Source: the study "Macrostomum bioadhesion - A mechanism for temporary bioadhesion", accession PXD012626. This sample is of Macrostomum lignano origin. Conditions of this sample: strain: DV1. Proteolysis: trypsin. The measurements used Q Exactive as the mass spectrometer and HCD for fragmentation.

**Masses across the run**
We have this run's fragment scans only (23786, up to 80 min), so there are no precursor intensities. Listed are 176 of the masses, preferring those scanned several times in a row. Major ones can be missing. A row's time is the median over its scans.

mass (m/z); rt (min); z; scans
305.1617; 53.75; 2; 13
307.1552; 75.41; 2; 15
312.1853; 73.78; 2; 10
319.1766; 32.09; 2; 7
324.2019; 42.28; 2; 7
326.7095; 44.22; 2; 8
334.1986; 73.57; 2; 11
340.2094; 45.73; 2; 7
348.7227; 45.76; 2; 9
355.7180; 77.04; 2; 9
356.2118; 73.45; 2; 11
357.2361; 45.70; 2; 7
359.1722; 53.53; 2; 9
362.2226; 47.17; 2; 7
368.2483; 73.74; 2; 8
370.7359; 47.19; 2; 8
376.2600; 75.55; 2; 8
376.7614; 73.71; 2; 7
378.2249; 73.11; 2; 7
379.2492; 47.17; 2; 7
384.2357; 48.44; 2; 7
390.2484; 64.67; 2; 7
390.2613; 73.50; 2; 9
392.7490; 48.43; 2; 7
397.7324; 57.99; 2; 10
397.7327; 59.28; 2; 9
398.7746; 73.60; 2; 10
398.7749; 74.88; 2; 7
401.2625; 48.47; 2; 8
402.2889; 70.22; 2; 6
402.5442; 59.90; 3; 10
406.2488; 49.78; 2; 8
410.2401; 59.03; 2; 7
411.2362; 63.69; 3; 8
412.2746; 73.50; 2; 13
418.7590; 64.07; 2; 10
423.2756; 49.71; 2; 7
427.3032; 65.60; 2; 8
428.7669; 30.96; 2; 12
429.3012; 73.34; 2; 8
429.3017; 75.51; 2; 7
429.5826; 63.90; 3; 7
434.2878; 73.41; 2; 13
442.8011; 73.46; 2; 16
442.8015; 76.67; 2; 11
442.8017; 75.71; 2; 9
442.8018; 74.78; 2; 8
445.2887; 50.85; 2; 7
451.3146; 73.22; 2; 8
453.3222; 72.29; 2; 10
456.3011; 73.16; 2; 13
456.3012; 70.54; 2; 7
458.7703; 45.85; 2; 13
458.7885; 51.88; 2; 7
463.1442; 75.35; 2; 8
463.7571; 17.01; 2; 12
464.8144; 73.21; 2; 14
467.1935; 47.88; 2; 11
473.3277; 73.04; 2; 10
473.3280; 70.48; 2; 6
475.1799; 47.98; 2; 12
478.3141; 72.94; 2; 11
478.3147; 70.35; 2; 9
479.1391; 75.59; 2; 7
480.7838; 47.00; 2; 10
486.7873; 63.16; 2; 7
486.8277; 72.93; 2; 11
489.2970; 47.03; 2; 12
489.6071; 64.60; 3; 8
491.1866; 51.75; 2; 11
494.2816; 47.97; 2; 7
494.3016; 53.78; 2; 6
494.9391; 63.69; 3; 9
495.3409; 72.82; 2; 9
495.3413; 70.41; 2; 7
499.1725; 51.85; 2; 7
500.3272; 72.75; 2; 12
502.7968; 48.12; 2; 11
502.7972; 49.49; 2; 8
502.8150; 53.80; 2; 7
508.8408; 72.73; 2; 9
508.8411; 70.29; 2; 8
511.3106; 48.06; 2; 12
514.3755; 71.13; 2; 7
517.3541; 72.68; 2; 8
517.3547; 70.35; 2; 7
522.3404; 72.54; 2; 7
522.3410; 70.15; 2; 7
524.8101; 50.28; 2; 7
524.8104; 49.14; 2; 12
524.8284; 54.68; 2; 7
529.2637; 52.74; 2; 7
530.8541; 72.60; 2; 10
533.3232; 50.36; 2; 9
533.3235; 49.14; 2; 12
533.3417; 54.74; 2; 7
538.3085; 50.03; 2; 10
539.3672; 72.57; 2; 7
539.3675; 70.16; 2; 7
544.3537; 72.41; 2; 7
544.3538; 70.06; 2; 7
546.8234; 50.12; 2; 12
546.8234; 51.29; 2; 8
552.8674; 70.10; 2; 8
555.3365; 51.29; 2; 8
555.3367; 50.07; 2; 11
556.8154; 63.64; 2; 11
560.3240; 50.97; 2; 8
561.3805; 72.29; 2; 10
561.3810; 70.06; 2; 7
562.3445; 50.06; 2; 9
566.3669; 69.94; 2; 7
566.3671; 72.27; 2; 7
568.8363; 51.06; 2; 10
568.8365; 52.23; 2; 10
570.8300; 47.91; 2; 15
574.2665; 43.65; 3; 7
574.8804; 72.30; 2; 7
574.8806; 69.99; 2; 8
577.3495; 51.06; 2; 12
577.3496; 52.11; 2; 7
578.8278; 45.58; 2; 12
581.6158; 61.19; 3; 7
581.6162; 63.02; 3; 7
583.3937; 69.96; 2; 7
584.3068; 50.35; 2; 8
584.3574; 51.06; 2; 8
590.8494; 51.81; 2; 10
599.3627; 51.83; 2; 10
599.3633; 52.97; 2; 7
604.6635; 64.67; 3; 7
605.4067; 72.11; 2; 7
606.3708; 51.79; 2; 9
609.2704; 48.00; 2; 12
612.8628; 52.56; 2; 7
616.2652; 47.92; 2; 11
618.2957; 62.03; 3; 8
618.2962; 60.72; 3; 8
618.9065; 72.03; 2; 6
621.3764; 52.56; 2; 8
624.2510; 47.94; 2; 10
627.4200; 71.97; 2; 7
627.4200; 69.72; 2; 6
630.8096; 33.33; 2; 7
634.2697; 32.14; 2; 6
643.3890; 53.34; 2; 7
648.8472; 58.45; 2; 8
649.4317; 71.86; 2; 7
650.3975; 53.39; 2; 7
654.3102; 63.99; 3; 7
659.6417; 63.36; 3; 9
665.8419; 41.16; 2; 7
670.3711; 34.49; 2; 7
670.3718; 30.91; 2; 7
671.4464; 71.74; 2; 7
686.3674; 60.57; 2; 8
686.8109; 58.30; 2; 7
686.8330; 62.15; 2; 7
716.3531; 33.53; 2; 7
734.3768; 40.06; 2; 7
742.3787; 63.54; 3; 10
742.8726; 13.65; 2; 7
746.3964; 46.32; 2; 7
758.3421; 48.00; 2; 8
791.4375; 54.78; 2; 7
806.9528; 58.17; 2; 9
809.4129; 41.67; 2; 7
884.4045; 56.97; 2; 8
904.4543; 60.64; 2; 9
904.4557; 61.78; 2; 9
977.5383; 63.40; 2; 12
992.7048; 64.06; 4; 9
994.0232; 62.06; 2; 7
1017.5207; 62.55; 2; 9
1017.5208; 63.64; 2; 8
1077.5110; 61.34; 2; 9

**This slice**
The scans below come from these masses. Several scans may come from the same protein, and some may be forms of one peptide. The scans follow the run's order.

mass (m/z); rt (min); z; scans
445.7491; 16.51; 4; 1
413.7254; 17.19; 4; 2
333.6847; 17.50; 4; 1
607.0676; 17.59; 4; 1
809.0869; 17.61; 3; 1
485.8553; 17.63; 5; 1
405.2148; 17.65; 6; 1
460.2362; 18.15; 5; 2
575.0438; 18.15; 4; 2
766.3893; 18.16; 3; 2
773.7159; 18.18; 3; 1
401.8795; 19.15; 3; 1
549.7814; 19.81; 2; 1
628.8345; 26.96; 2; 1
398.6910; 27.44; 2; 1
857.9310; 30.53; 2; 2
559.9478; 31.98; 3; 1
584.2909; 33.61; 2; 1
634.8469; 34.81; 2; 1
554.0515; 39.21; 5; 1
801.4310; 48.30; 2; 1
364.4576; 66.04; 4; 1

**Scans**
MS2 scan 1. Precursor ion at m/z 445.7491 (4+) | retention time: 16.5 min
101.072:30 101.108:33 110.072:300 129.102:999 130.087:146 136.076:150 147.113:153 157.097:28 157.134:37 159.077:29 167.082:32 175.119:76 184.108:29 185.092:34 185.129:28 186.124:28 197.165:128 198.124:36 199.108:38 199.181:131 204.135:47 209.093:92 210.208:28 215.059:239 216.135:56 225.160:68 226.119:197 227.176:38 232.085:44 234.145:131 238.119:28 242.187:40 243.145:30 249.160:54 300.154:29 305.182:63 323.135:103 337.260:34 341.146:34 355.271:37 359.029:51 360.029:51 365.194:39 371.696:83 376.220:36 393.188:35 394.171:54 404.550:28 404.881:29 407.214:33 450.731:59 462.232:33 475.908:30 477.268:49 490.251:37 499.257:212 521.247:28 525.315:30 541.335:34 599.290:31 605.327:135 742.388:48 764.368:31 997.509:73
Peak labels: 101.108: a1 | 110.072: immonium H | 129.102: y1-18 | 130.087: y1-17 | 147.113: y1 | 216.135: y2-18 | 225.160: b2-17 | 234.145: y2 | 242.187: b2 | 300.154: int IAD | 305.182: y3 | 337.260: b3-18 | 355.271: b3 | 371.696: y8^2 | 376.220: y4 | 393.188: int PSAH | 407.214: y9^2 | 450.731: y10^2 | 475.908: y15^3 | 477.268: y5 | 490.251: y11-18^2 | 499.257: y11^2 | 521.247: int PSAHGA | 541.335: b5 | 605.327: y7 | 742.388: y8 | 997.509: y11
Top candidate: KLIADNKPSAHGATAASK
Confidence in the match: firm, 99%
From: FH2 domain-containing protein (A0A1I8GE80)

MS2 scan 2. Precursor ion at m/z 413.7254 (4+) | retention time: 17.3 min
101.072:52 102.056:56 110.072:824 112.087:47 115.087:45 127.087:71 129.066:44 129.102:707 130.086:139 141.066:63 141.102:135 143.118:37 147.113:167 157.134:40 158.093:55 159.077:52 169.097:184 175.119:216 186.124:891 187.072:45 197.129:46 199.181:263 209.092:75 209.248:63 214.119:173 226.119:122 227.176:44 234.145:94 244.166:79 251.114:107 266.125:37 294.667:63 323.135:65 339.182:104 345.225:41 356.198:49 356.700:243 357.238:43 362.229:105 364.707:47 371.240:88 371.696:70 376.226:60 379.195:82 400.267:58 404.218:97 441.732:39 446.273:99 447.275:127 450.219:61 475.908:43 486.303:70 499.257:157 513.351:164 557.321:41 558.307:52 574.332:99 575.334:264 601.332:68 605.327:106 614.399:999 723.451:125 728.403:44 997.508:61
Relative to scan 1, this peptide measures about 128.09 Da lighter. The peaks in common include scan 1's y1, y2, y7, y8^2, y11, y11^2 and y15^3. Shifted by that mass: that scan's b3 to 227.176 (b2 here).
Peak labels: 110.072: immonium H | 129.102: y1-18 | 130.086: y1-17 | 147.113: y1 | 199.181: a2 | 227.176: b2 | 234.145: y2 | 266.125: int AHG | 371.696: y8^2 | 475.908: y15^3 | 499.257: y11^2 | 605.327: y7 | 997.508: y11
Top candidate: LIADNKPSAHGATAASK
Confidence in the match: good, 90%
From: FH2 domain-containing protein (A0A1I8GE80)

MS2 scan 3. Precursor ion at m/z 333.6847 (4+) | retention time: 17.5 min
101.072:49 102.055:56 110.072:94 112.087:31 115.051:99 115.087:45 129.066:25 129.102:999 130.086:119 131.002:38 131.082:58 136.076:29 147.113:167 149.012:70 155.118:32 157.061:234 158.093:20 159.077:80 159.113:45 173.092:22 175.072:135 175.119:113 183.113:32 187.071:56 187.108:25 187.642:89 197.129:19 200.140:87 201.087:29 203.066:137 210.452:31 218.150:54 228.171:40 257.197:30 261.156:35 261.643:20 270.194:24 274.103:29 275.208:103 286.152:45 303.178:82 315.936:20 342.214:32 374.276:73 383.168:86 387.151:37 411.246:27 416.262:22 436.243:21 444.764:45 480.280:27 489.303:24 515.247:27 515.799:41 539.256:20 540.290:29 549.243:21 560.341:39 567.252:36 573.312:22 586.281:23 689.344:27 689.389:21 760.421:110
Peak labels: 102.055: immonium E | 129.102: y1-18 | 130.086: y1-17 | 147.113: y1 | 159.113: a2 | 187.108: b2 | 187.642: y3^2 | 257.197: y2-18 | 274.103: int SDA | 275.208: y2 | 342.214: int AAKA | 374.276: y3 | 387.151: int AEAD | 444.764: y8^2 | 480.280: y9^2 | 489.303: y4 | 515.799: y10^2 | 560.341: y5 | 573.312: y11^2 | 689.389: y6 | 760.421: y7
Top candidate: VSDAAKAEADVKK
Confidence in the match: firm, 99%
From: FH2 domain-containing protein (A0A1I8GE80)

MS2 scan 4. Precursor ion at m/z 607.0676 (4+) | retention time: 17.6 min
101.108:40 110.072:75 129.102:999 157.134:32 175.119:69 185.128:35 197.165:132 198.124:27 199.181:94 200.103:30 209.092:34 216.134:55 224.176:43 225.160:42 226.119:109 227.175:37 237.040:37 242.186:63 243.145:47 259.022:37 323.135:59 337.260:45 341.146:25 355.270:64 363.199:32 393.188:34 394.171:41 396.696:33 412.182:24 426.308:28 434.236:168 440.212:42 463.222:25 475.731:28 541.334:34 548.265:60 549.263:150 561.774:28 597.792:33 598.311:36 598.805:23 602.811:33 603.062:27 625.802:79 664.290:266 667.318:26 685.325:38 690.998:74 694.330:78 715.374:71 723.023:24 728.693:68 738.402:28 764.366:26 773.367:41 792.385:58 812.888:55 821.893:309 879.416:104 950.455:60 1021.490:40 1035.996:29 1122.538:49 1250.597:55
Compared with scan 1, the neutral mass is about 645.27 Da heavier. Recurring here: that scan's b2, b3 and b5. Shifted by that mass: that scan's y1 to 792.385 (y7 here), y2 to 879.416 (y8 here), y3 to 950.455 (y9 here), y4 to 1021.490 (y10 here), y5 to 1122.538 (y11 here).
Peak labels: 101.108: a1 | 110.072: immonium H | 157.134: int IA-28 | 175.119: y1 | 185.128: int IA | 198.124: int SK-18 | 199.181: int LI-28 | 216.134: int SK | 224.176: b2-18 | 225.160: b2-17 | 227.175: int LI | 242.186: b2 | 243.145: int NK | 337.260: b3-18 | 355.270: b3 | 363.199: y3 | 393.188: int PSAH | 396.696: y7^2 | 426.308: b4 | 434.236: y4 | 440.212: y8^2 | 463.222: y14^3 | 475.731: y9^2 | 541.334: b5 | 548.265: y17^3 | 549.263: y5 | 561.774: y11^2 | 602.811: prec-17^4 | 603.062: prec-17^4 13C | 625.802: y13^2 | 664.290: y6 | 667.318: y20^3 | 685.325: y14-18^2 | 690.998: y21^3 | 694.330: y14^2 | 728.693: y22^3 | 738.402: b15^2 | 764.366: y16-18^2 | 773.367: y16^2 | 792.385: y7 | 812.888: y17-18^2 | 821.893: y17^2 | 879.416: y8 | 950.455: y9 | 1021.490: y10 | 1035.996: y21^2 | 1122.538: y11 | 1250.597: y13
Top candidate: KLIADNKPSAHGATAASKDDATSR
Confidence in the match: firm, 99%
From: FH2 domain-containing protein (A0A1I8GE80)

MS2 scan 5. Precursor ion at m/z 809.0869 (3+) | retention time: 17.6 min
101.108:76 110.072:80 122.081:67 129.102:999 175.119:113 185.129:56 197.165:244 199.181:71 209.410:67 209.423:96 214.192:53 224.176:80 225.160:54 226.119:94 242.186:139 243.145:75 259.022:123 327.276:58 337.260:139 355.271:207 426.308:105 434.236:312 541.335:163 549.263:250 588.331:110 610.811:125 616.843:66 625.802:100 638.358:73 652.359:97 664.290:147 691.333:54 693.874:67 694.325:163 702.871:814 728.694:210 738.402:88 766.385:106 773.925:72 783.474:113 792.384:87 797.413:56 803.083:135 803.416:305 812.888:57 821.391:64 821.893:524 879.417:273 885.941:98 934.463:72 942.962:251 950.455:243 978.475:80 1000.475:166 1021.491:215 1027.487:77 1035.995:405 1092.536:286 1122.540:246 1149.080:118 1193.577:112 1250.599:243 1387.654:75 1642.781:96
Same neutral mass as scan 4, in a different charge state and at about the same time. Shared peaks include that scan's y10, y11, y13, y13^2, y14^2, y17^2, y21^2 and y22^3.
Peak labels: 101.108: a1 | 110.072: immonium H | 175.119: y1 | 185.129: int IA | 214.192: a2 | 224.176: b2-18 | 225.160: b2-17 | 242.186: b2 | 243.145: int NK | 327.276: a3 | 337.260: b3-18 | 355.271: b3 | 426.308: b4 | 434.236: y4 | 541.335: b5 | 549.263: y5 | 588.331: b11^2 | 616.843: b12^2 | 625.802: y13^2 | 652.359: b13^2 | 664.290: y6 | 693.874: b14-18^2 | 694.325: y14^2 | 728.694: y22^3 | 738.402: b15^2 | 766.385: y23^3 | 773.925: b16^2 | 783.474: b7 | 792.384: y7 | 803.083: prec-18^3 | 803.416: prec-17^3 | 812.888: y17-18^2 | 821.893: y17^2 | 879.417: y8 | 885.941: y18^2 | 942.962: y19^2 | 950.455: y9 | 1000.475: y20^2 | 1021.491: y10 | 1027.487: y21-17^2 | 1035.995: y21^2 | 1092.536: y22^2 | 1122.540: y11 | 1149.080: y23^2 | 1193.577: y12 | 1250.599: y13 | 1387.654: y14 | 1642.781: y17
Top candidate: KLIADNKPSAHGATAASKDDATSR
Confidence in the match: firm, 99%
From: FH2 domain-containing protein (A0A1I8GE80)

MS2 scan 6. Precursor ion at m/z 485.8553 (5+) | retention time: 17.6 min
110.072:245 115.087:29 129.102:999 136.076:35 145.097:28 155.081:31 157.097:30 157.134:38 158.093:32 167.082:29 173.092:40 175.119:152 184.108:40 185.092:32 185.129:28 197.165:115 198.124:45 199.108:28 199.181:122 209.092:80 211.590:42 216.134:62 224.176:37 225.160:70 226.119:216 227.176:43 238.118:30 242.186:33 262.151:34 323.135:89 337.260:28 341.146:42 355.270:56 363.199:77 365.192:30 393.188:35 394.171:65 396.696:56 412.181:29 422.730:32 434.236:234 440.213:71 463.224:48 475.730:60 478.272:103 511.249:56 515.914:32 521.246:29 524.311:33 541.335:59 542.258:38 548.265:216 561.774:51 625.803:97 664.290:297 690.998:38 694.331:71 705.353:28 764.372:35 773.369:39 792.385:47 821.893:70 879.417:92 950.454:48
The same neutral mass as scan 4, in a different charge state and at about the same time. Shared peaks include scan 4's y11^2, y13^2, y14^2, y14^3, y16^2, y17^2, y17^3 and y21^3.
Peak labels: 110.072: immonium H | 145.097: int AT-28 | 155.081: int AT-18 | 157.097: int PS-28 | 157.134: int IA-28 | 158.093: y1-17 | 167.082: int PS-18 | 173.092: int AT | 175.119: y1 | 185.092: int PS | 185.129: int IA | 198.124: int SK-18 | 199.181: int LI-28 | 216.134: int SK | 224.176: b2-18 | 225.160: b2-17 | 227.176: int LI | 242.186: b2 | 262.151: y2 | 337.260: b3-18 | 355.270: b3 | 363.199: y3 | 393.188: int PSAH | 396.696: y7^2 | 434.236: y4 | 440.213: y8^2 | 463.224: y14^3 | 475.730: y9^2 | 511.249: y10^2 | 515.914: y16^3 | 521.246: int PSAHGA | 524.311: b5-17 | 541.335: b5 | 548.265: y17^3 | 561.774: y11^2 | 625.803: y13^2 | 664.290: y6 | 690.998: y21^3 | 694.331: y14^2 | 773.369: y16^2 | 792.385: y7 | 821.893: y17^2 | 879.417: y8 | 950.454: y9
Top candidate: KLIADNKPSAHGATAASKDDATSR
Confidence in the match: firm, 99%
From: FH2 domain-containing protein (A0A1I8GE80)

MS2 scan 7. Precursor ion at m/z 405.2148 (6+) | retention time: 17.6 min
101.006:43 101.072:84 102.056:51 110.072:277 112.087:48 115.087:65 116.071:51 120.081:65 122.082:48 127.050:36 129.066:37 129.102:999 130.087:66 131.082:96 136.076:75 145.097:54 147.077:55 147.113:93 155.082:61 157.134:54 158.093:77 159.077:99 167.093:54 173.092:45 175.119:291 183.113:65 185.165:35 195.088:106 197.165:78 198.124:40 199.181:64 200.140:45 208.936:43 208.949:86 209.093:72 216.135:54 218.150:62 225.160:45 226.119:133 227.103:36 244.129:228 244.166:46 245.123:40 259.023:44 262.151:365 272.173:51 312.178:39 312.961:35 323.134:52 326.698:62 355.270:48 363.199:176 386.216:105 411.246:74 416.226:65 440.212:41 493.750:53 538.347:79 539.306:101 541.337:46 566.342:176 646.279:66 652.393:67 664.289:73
Peak labels: 110.072: immonium H | 112.087: immonium R-17 | 158.093: y1-17 | 175.119: y1 | 225.160: b2-17 | 226.119: int ATA-18 | 244.129: int ATA | 245.123: y2-17 | 262.151: y2 | 355.270: b3 | 363.199: y3 | 416.226: y4-18 | 440.212: y8^2 | 541.337: b5 | 646.279: y6-18 | 664.289: y6
Top candidate: KLIADNKPSAHGATAASKDDATSR selected as M+1
Confidence in the match: good, 90%
From: FH2 domain-containing protein (A0A1I8GE80)

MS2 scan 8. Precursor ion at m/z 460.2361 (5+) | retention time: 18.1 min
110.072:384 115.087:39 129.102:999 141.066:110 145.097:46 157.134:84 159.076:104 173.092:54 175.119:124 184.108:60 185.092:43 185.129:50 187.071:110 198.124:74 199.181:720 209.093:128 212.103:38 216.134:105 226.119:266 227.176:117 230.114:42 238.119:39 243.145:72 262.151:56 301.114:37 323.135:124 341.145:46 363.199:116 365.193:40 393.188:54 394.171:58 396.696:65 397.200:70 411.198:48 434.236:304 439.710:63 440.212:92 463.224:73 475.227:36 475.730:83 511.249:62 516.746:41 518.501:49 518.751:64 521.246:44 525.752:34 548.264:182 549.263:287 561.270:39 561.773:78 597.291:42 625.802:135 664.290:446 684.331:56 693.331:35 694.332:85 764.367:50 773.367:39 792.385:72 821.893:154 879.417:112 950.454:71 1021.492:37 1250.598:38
Compared with scan 5, the neutral mass is about 128.09 Da lighter. Shared peaks include that scan's y7, y8, y9, y10, y13, y13^2, y14^2 and y17^2. Shifted by that mass: that scan's b3 to 227.176 (b2 here).
Peak labels: 110.072: immonium H | 141.066: int SA-18 | 145.097: int AT-28 | 157.134: int IA-28 | 159.076: int SA | 173.092: int AT | 175.119: y1 | 185.092: int PS | 185.129: int IA | 187.071: int AD | 198.124: int SK-18 | 199.181: a2 | 212.103: int GAT-18 | 216.134: int SK | 227.176: b2 | 230.114: int GAT | 243.145: int NK | 262.151: y2 | 301.114: int ADN | 363.199: y3 | 393.188: int PSAH | 396.696: y7^2 | 434.236: y4 | 440.212: y8^2 | 463.224: y14^3 | 475.730: y9^2 | 511.249: y10^2 | 521.246: int PSAHGA | 548.264: y17^3 | 549.263: y5 | 561.773: y11^2 | 597.291: y12^2 | 625.802: y13^2 | 664.290: y6 | 694.332: y14^2 | 764.367: y16-18^2 | 773.367: y16^2 | 792.385: y7 | 821.893: y17^2 | 879.417: y8 | 950.454: y9 | 1021.492: y10 | 1250.598: y13
Top candidate: LIADNKPSAHGATAASKDDATSR
Confidence in the match: firm, 99%
From: FH2 domain-containing protein (A0A1I8GE80)

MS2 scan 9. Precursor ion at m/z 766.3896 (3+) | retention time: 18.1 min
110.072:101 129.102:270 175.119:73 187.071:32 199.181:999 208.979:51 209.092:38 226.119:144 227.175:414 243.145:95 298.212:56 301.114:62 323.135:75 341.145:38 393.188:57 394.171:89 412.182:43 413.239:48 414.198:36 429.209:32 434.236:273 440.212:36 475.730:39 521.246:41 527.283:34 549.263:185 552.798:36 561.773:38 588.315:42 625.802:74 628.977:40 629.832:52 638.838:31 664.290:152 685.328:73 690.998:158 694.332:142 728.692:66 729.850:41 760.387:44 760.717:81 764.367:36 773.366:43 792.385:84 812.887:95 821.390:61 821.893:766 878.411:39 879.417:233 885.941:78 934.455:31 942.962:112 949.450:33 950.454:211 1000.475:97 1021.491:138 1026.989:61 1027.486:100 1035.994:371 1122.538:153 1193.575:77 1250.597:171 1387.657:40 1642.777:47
The same neutral mass as scan 8, in a different charge state and at about the same time. Shared peaks include that scan's y9^2, y10, y11^2, y13, y13^2, y14^2, y16^2 and y17^2.
Peak labels: 110.072: immonium H | 175.119: y1 | 187.071: int AD | 199.181: a2 | 227.175: b2 | 243.145: int NK | 298.212: b3 | 301.114: int ADN | 393.188: int PSAH | 413.239: b4 | 414.198: int IADN | 429.209: int ADNK | 434.236: y4 | 440.212: y8^2 | 475.730: y9^2 | 521.246: int PSAHGA | 527.283: b5 | 549.263: y5 | 552.798: b11^2 | 561.773: y11^2 | 588.315: b12^2 | 625.802: y13^2 | 629.832: b13-18^2 | 638.838: b13^2 | 664.290: y6 | 685.328: y14-18^2 | 690.998: y21^3 | 694.332: y14^2 | 728.692: y22^3 | 729.850: y15^2 | 760.387: prec-18^3 | 760.717: prec-17^3 | 764.367: y16-18^2 | 773.366: y16^2 | 792.385: y7 | 812.887: y17-18^2 | 821.893: y17^2 | 879.417: y8 | 885.941: y18^2 | 934.455: y19-17^2 | 942.962: y19^2 | 950.454: y9 | 1000.475: y20^2 | 1021.491: y10 | 1026.989: y21-18^2 | 1027.486: y21-17^2 | 1035.994: y21^2 | 1122.538: y11 | 1193.575: y12 | 1250.597: y13 | 1387.657: y14 | 1642.777: y17
Top candidate: LIADNKPSAHGATAASKDDATSR
Confidence in the match: firm, 99%
From: FH2 domain-containing protein (A0A1I8GE80)

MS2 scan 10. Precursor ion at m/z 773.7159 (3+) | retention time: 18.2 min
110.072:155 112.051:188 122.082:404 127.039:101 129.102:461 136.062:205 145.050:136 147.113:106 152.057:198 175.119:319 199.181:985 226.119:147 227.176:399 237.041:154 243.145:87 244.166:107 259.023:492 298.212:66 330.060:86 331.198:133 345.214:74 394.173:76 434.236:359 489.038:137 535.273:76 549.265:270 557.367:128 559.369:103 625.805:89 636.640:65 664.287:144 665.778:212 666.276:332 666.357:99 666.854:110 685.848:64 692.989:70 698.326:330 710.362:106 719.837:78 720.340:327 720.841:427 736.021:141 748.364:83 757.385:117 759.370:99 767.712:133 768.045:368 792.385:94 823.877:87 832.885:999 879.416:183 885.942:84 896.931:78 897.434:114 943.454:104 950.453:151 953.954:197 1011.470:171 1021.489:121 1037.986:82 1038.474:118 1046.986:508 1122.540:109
Peak labels: none
Top candidate: unassigned

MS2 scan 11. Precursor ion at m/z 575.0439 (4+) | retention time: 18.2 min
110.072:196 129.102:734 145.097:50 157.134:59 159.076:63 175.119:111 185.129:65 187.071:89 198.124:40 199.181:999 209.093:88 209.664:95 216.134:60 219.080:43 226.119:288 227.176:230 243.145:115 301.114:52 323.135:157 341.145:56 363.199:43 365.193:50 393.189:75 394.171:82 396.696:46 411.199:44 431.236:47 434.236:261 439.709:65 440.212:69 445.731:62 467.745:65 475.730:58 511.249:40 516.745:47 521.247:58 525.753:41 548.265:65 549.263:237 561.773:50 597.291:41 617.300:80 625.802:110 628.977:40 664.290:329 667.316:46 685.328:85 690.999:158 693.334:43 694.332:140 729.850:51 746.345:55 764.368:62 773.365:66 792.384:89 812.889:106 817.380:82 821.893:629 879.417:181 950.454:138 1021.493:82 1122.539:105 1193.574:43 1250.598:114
The same neutral mass as scan 9, in a different charge state and at about the same time. Recurring here: that scan's y12, y13, y13^2, y14^2, y15^2, y16^2, y17^2 and y21^3.
Peak labels: 110.072: immonium H | 157.134: int IA-28 | 159.076: int SA | 175.119: y1 | 185.129: int IA | 187.071: int AD | 198.124: int SK-18 | 199.181: a2 | 216.134: int SK | 227.176: b2 | 243.145: int NK | 301.114: int ADN | 363.199: y3 | 393.189: int PSAH | 396.696: y7^2 | 434.236: y4 | 440.212: y8^2 | 475.730: y9^2 | 511.249: y10^2 | 521.247: int PSAHGA | 548.265: y17^3 | 549.263: y5 | 561.773: y11^2 | 597.291: y12^2 | 625.802: y13^2 | 628.977: y19^3 | 664.290: y6 | 667.316: y20^3 | 685.328: y14-18^2 | 690.999: y21^3 | 694.332: y14^2 | 729.850: y15^2 | 764.368: y16-18^2 | 773.365: y16^2 | 792.384: y7 | 812.889: y17-18^2 | 821.893: y17^2 | 879.417: y8 | 950.454: y9 | 1021.493: y10 | 1122.539: y11 | 1193.574: y12 | 1250.598: y13
Top candidate: LIADNKPSAHGATAASKDDATSR
Confidence in the match: firm, 99%
From: FH2 domain-containing protein (A0A1I8GE80)

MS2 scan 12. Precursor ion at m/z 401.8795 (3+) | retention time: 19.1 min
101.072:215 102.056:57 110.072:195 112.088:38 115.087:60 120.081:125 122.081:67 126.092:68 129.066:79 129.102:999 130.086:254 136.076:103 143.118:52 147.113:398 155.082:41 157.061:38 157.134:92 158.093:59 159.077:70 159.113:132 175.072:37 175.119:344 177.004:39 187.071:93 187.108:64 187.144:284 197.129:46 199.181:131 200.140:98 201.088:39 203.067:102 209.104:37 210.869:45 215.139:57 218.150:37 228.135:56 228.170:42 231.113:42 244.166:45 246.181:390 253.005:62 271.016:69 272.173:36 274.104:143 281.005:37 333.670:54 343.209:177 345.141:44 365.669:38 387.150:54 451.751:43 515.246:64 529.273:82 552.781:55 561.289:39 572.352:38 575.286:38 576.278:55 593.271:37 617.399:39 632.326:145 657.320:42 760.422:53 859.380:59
Relative to scan 3, this peptide measures about 128.09 Da lighter. The peaks in common include scan 3's b2 and y1. Shifted by that mass, divided by the ion's charge: scan 3's y3 to 246.181 (y2 here), y6 to 561.289 (y5 here), y7 to 632.326 (y6 here), y10^2 to 451.751 (y9^2 here).
Peak labels: 102.056: immonium E | 129.102: y1-18 | 130.086: y1-17 | 147.113: y1 | 159.113: a2 | 187.108: b2 | 228.170: y2-18 | 246.181: y2 | 274.104: int SDA | 345.141: int SDAA | 387.150: int AEAD | 451.751: y9^2 | 552.781: y11^2 | 561.289: y5 | 632.326: y6 | 760.422: y7
Top candidate: VSDAAKAEADVK
Confidence in the match: firm, 99%
From: FH2 domain-containing protein (A0A1I8GE80)

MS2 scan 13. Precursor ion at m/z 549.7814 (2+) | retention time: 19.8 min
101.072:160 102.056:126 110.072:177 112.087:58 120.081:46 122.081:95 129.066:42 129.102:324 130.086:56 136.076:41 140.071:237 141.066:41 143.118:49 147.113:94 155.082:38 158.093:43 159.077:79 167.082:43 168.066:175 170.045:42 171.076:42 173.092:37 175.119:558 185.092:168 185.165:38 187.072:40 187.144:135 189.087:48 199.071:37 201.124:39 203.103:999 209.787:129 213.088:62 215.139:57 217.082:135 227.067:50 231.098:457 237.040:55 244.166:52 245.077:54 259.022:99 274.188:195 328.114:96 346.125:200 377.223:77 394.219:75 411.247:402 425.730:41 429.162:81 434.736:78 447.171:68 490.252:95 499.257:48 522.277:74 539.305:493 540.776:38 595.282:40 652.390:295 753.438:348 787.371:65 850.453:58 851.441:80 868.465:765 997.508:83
Peak labels: 101.072: immonium Q | 102.056: immonium E | 110.072: immonium H | 112.087: immonium R-17 | 158.093: y1-17 | 175.119: y1 | 187.144: int TL-28 | 189.087: int DT-28 | 199.071: int DT-18 | 203.103: a2 | 213.088: b2-18 | 215.139: int TL | 217.082: int DT | 227.067: int ED-18 | 231.098: b2 | 245.077: int ED | 274.188: y2 | 328.114: b3-18 | 346.125: b3 | 377.223: y6^2 | 394.219: y3-17 | 411.247: y3 | 425.730: y7-18^2 | 429.162: b4-18 | 434.736: y7^2 | 447.171: b4 | 490.252: y8-18^2 | 499.257: y8^2 | 522.277: y4-17 | 539.305: y4 | 540.776: prec-18^2 | 652.390: y5 | 753.438: y6 | 850.453: y7-18 | 851.441: y7-17 | 868.465: y7 | 997.508: y8
Top candidate: TEDTLQHVR
Confidence in the match: firm, 99%
From: VWFA domain-containing protein (BOX15_Mlig032082g1, A0A267ELE4)

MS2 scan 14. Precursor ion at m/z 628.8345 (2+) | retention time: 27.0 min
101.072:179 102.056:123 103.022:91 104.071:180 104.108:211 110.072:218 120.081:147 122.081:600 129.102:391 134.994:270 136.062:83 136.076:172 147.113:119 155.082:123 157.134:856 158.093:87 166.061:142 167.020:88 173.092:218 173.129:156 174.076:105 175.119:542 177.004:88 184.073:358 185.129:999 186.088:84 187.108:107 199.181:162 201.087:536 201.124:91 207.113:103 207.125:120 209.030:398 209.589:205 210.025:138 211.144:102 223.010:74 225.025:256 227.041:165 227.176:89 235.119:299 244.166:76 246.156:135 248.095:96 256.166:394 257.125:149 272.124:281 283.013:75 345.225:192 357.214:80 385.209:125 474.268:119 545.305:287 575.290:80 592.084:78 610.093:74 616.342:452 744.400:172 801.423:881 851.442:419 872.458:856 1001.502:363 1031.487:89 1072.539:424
Peak labels: 101.072: immonium Q | 102.056: immonium E | 157.134: a2 | 158.093: y1-17 | 173.092: int AE-28 | 175.119: y1 | 185.129: b2 | 186.088: int GQ | 201.087: int AE | 246.156: y2 | 256.166: b3 | 257.125: int AGQ | 272.124: int AEA | 345.225: y3 | 357.214: a4 | 385.209: b4 | 474.268: y4 | 545.305: y5 | 616.342: y6 | 744.400: y7 | 801.423: y8 | 872.458: y9 | 1001.502: y10 | 1072.539: y11
Top candidate: ALAEAGQAAEVAR
Confidence in the match: firm, 99%
From: VWFA domain-containing protein (BOX15_Mlig032082g1, A0A267ELE4)

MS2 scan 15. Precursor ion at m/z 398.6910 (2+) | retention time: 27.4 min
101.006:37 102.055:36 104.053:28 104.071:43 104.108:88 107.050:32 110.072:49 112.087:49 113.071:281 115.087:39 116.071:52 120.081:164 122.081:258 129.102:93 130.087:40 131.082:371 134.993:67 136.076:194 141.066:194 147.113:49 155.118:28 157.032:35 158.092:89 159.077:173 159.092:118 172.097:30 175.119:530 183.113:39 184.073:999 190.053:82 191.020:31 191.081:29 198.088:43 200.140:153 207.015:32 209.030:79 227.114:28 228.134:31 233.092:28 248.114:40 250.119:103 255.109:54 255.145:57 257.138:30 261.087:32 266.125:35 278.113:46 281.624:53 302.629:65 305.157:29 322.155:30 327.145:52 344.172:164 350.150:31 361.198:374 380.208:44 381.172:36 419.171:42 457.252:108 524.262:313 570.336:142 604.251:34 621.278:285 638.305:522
Peak labels: none
Top candidate: no peptide assigned

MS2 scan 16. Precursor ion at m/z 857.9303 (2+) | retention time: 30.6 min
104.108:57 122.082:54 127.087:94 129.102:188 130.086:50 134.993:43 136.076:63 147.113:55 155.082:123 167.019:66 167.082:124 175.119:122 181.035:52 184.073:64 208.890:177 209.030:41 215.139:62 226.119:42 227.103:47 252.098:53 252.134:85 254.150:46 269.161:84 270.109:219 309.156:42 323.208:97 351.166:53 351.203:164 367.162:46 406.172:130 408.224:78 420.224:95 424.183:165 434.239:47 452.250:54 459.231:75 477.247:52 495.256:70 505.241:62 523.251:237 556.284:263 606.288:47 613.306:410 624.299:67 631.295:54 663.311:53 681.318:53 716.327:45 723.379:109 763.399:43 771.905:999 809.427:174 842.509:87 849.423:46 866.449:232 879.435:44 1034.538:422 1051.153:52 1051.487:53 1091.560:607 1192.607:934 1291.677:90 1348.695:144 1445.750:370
Peak labels: none
Top candidate: unidentified

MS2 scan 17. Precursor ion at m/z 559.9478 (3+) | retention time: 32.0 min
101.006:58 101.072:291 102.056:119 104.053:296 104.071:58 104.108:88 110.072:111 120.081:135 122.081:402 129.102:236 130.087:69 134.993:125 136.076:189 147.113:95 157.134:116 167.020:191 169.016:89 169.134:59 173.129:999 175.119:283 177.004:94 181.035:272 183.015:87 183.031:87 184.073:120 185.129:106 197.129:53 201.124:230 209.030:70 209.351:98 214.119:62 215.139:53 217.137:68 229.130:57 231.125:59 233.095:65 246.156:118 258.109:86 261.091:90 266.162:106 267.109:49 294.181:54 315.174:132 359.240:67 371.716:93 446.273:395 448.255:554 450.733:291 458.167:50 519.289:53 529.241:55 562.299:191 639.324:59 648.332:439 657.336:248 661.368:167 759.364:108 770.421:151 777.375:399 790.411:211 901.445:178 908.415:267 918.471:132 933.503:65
Peak labels: 102.056: immonium E | 104.053: immonium M | 110.072: immonium H | 136.076: immonium Y | 175.119: y1 | 229.130: y2-17 | 246.156: y2 | 266.162: b2 | 359.240: y3 | 446.273: y4 | 529.241: int HEYV | 639.324: b5-18 | 648.332: y6 | 657.336: b5 | 759.364: y7-18 | 770.421: b6 | 777.375: y7 | 908.415: y8
Top candidate: KHEYVIMESDSLAR
Confidence in the match: firm, 99%
From: Glycine cleavage system H protein (A0A1I8H0W8)

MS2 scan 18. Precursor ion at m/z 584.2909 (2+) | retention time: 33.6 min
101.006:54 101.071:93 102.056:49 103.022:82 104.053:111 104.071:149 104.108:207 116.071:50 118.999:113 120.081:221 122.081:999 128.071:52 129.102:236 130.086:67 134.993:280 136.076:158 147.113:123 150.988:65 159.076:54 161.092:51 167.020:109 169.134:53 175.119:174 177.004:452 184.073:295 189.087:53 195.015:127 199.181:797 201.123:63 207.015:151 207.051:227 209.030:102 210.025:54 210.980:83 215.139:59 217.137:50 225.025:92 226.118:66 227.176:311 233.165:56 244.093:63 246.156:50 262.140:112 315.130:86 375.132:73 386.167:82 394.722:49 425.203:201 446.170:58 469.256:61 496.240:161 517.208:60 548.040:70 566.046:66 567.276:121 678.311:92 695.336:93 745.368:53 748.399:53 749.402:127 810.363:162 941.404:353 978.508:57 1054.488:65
Peak labels: 101.071: immonium Q | 104.053: immonium M | 129.102: y1-18 | 130.086: y1-17 | 136.076: immonium Y | 147.113: y1 | 199.181: a2 | 227.176: b2 | 262.140: y2 | 315.130: int DQA | 375.132: int MDQ | 386.167: int DQAA | 425.203: y3 | 446.170: int MDQA | 496.240: y4 | 567.276: y5 | 678.311: y6-17 | 695.336: y6 | 810.363: y7 | 941.404: y8 | 1054.488: y9
Top candidate: LLMDQAAYDK
Confidence in the match: firm, 99%
From: Glycine cleavage system H protein (A0A1I8H0W8)

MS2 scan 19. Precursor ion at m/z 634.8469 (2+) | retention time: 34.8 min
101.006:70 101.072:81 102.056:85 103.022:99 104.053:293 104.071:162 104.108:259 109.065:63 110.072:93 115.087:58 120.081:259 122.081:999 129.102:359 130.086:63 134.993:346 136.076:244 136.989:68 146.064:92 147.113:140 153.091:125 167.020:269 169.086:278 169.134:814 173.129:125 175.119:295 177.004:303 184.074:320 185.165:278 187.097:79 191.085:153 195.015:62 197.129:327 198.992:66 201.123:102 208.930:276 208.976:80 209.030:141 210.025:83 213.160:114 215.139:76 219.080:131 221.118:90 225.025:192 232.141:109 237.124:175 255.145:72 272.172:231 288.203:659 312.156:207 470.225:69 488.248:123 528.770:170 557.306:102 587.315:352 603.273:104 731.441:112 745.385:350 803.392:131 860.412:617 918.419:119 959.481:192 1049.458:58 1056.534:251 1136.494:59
Peak labels: 175.119: y1 | 185.165: a2 | 213.160: b2 | 288.203: y2 | 312.156: int PVD | 470.225: int PVDGT | 528.770: y10^2 | 587.315: y5 | 745.385: y7 | 860.412: y8 | 959.481: y9 | 1056.534: y10
Top candidate: VLPVDGTPSDLR
Confidence in the match: firm, 99%
From: Uncharacterized protein (BOX15_Mlig013452g1, A0A267ES19)

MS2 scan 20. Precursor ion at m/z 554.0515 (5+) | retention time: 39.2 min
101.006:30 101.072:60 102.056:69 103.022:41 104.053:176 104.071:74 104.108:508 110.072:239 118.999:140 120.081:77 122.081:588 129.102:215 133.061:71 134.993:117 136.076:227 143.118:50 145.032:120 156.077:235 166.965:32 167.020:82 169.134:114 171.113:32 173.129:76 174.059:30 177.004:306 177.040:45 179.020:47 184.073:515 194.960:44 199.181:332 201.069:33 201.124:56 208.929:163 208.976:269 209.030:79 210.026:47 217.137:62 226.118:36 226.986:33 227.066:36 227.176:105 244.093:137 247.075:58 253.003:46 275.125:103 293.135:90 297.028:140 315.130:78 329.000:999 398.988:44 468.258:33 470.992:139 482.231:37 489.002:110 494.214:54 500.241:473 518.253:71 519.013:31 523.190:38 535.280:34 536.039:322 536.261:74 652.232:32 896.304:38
Peak labels: 101.072: immonium Q | 102.056: immonium E | 104.053: immonium M | 110.072: immonium H | 136.076: immonium Y | 156.077: y1 | 199.181: a2 | 227.176: b2 | 275.125: y2-18 | 293.135: y2 | 523.190: y4 | 652.232: y5 | 896.304: y7
Top candidate: LLMDQAAYDKYLKNEADEEDDHH selected as M+3
Confidence in the match: fair, 75%
Could also be: LLMDQAAYDKYLKN(+0.98)EADEEDDHH selected as M+2 - speculative, 10%; another sequence or form - speculative, 15%
From: Glycine cleavage system H protein (A0A1I8H0W8)

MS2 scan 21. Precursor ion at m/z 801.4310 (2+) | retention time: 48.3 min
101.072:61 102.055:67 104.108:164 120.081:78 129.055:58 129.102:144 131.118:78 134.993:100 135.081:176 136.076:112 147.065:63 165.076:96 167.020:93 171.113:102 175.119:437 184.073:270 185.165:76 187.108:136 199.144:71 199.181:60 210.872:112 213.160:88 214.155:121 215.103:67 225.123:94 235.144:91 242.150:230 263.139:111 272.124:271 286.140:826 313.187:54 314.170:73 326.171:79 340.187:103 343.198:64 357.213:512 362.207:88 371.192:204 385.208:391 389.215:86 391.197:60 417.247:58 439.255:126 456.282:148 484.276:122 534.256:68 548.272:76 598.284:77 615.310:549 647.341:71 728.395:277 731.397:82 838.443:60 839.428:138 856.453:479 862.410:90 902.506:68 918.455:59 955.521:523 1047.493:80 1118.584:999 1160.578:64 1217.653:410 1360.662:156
Peak labels: 101.072: immonium Q | 102.055: immonium E | 136.076: immonium Y | 171.113: b2 | 175.119: y1 | 187.108: int DV-28 | 199.144: int VV | 214.155: int QL-28 | 215.103: int DV | 235.144: int VY-28 | 242.150: int QL | 263.139: int VY | 272.124: int GDV | 286.140: b3 | 314.170: int DVV | 326.171: int PEV | 340.187: int LPE | 357.213: a4 | 362.207: int VVY | 371.192: int GDVV | 385.208: b4 | 389.215: y3 | 391.197: int YVQ | 439.255: int LPEV | 456.282: a5 | 484.276: b5 | 598.284: y5-17 | 615.310: y5 | 647.341: b6 | 728.395: y6 | 838.443: y7-18 | 839.428: y7-17 | 856.453: y7 | 955.521: y8 | 1118.584: y9 | 1217.653: y10
Top candidate: LGDVVYVQLPEVDR
Confidence in the match: firm, 99%
From: Glycine cleavage system H protein (A0A1I8H0W8)

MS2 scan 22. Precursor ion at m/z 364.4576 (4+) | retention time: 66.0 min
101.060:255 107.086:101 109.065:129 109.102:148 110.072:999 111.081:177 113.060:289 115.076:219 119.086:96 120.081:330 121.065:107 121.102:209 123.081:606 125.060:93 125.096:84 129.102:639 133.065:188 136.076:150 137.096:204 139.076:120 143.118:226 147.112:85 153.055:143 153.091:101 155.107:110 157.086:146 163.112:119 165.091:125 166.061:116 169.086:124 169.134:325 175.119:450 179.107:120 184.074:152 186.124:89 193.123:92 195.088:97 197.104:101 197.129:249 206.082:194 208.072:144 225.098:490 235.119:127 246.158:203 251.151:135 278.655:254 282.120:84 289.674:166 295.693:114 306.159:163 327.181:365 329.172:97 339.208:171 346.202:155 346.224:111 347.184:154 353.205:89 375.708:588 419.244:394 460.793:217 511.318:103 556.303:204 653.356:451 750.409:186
Peak labels: 110.072: immonium H | 175.119: y1 | 197.104: a2 | 225.098: b2 | 278.655: y4^2 | 282.120: b3 | 306.159: y2 | 327.181: y5^2 | 353.205: b7^2 | 375.708: y6^2 | 419.244: y3 | 556.303: y4 | 653.356: y5 | 750.409: y6
Top candidate: SHGKPVVPPHLMR
Confidence in the match: firm, 99%
From: Glutaredoxin domain-containing protein (A0A1I8H4K9)

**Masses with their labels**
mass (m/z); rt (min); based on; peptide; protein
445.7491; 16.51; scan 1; KLIADNKPSAHGATAASK; FH2 domain-containing protein (A0A1I8GE80)
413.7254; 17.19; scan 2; LIADNKPSAHGATAASK; FH2 domain-containing protein (A0A1I8GE80)
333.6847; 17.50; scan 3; VSDAAKAEADVKK; FH2 domain-containing protein (A0A1I8GE80)
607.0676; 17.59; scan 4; KLIADNKPSAHGATAASKDDATSR; FH2 domain-containing protein (A0A1I8GE80)
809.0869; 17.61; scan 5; KLIADNKPSAHGATAASKDDATSR; FH2 domain-containing protein (A0A1I8GE80)
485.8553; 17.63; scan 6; KLIADNKPSAHGATAASKDDATSR; FH2 domain-containing protein (A0A1I8GE80)
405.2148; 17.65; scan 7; KLIADNKPSAHGATAASKDDATSR selected as M+1; FH2 domain-containing protein (A0A1I8GE80)
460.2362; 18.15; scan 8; LIADNKPSAHGATAASKDDATSR; FH2 domain-containing protein (A0A1I8GE80)
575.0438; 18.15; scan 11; LIADNKPSAHGATAASKDDATSR; FH2 domain-containing protein (A0A1I8GE80)
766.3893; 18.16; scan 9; LIADNKPSAHGATAASKDDATSR; FH2 domain-containing protein (A0A1I8GE80)
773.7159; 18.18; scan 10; unlabelled; -
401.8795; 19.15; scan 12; VSDAAKAEADVK; FH2 domain-containing protein (A0A1I8GE80)
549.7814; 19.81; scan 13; TEDTLQHVR; VWFA domain-containing protein (A0A267ELE4)
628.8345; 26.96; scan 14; ALAEAGQAAEVAR; VWFA domain-containing protein (A0A267ELE4)
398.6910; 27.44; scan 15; unlabelled; -
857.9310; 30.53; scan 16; unlabelled; -
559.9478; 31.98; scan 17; KHEYVIMESDSLAR; Glycine cleavage system H protein (A0A1I8H0W8)
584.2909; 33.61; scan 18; LLMDQAAYDK; Glycine cleavage system H protein (A0A1I8H0W8)
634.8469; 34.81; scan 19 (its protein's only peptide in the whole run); VLPVDGTPSDLR; Uncharacterized protein (A0A267ES19) (rests on one peptide)
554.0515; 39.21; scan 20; LLMDQAAYDKYLKNEADEEDDHH selected as M+3 (uncertain); Glycine cleavage system H protein (A0A1I8H0W8)
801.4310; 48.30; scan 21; LGDVVYVQLPEVDR; Glycine cleavage system H protein (A0A1I8H0W8)
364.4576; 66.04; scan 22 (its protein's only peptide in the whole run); SHGKPVVPPHLMR; Glutaredoxin domain-containing protein (A0A1I8H4K9) (rests on one peptide)

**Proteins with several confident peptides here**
- Scans 1, 2, 3, 4, 5, 6, 7, 8, 9, 11 and 12: 6 peptides of FH2 domain-containing protein (A0A1I8GE80). These scans cover residues 461-496 of its 549 residues.
- Scans 13 and 14: 2 peptides of VWFA domain-containing protein (BOX15_Mlig032082g1, A0A267ELE4). These scans cover residues 95-103 and 359-371 of its 447 residues.
- Scans 17, 18, 20 and 21: 4 peptides of Glycine cleavage system H protein (A0A1I8H0W8). These scans cover residues 53-66, 77-90 and 155-177 of its 177 residues.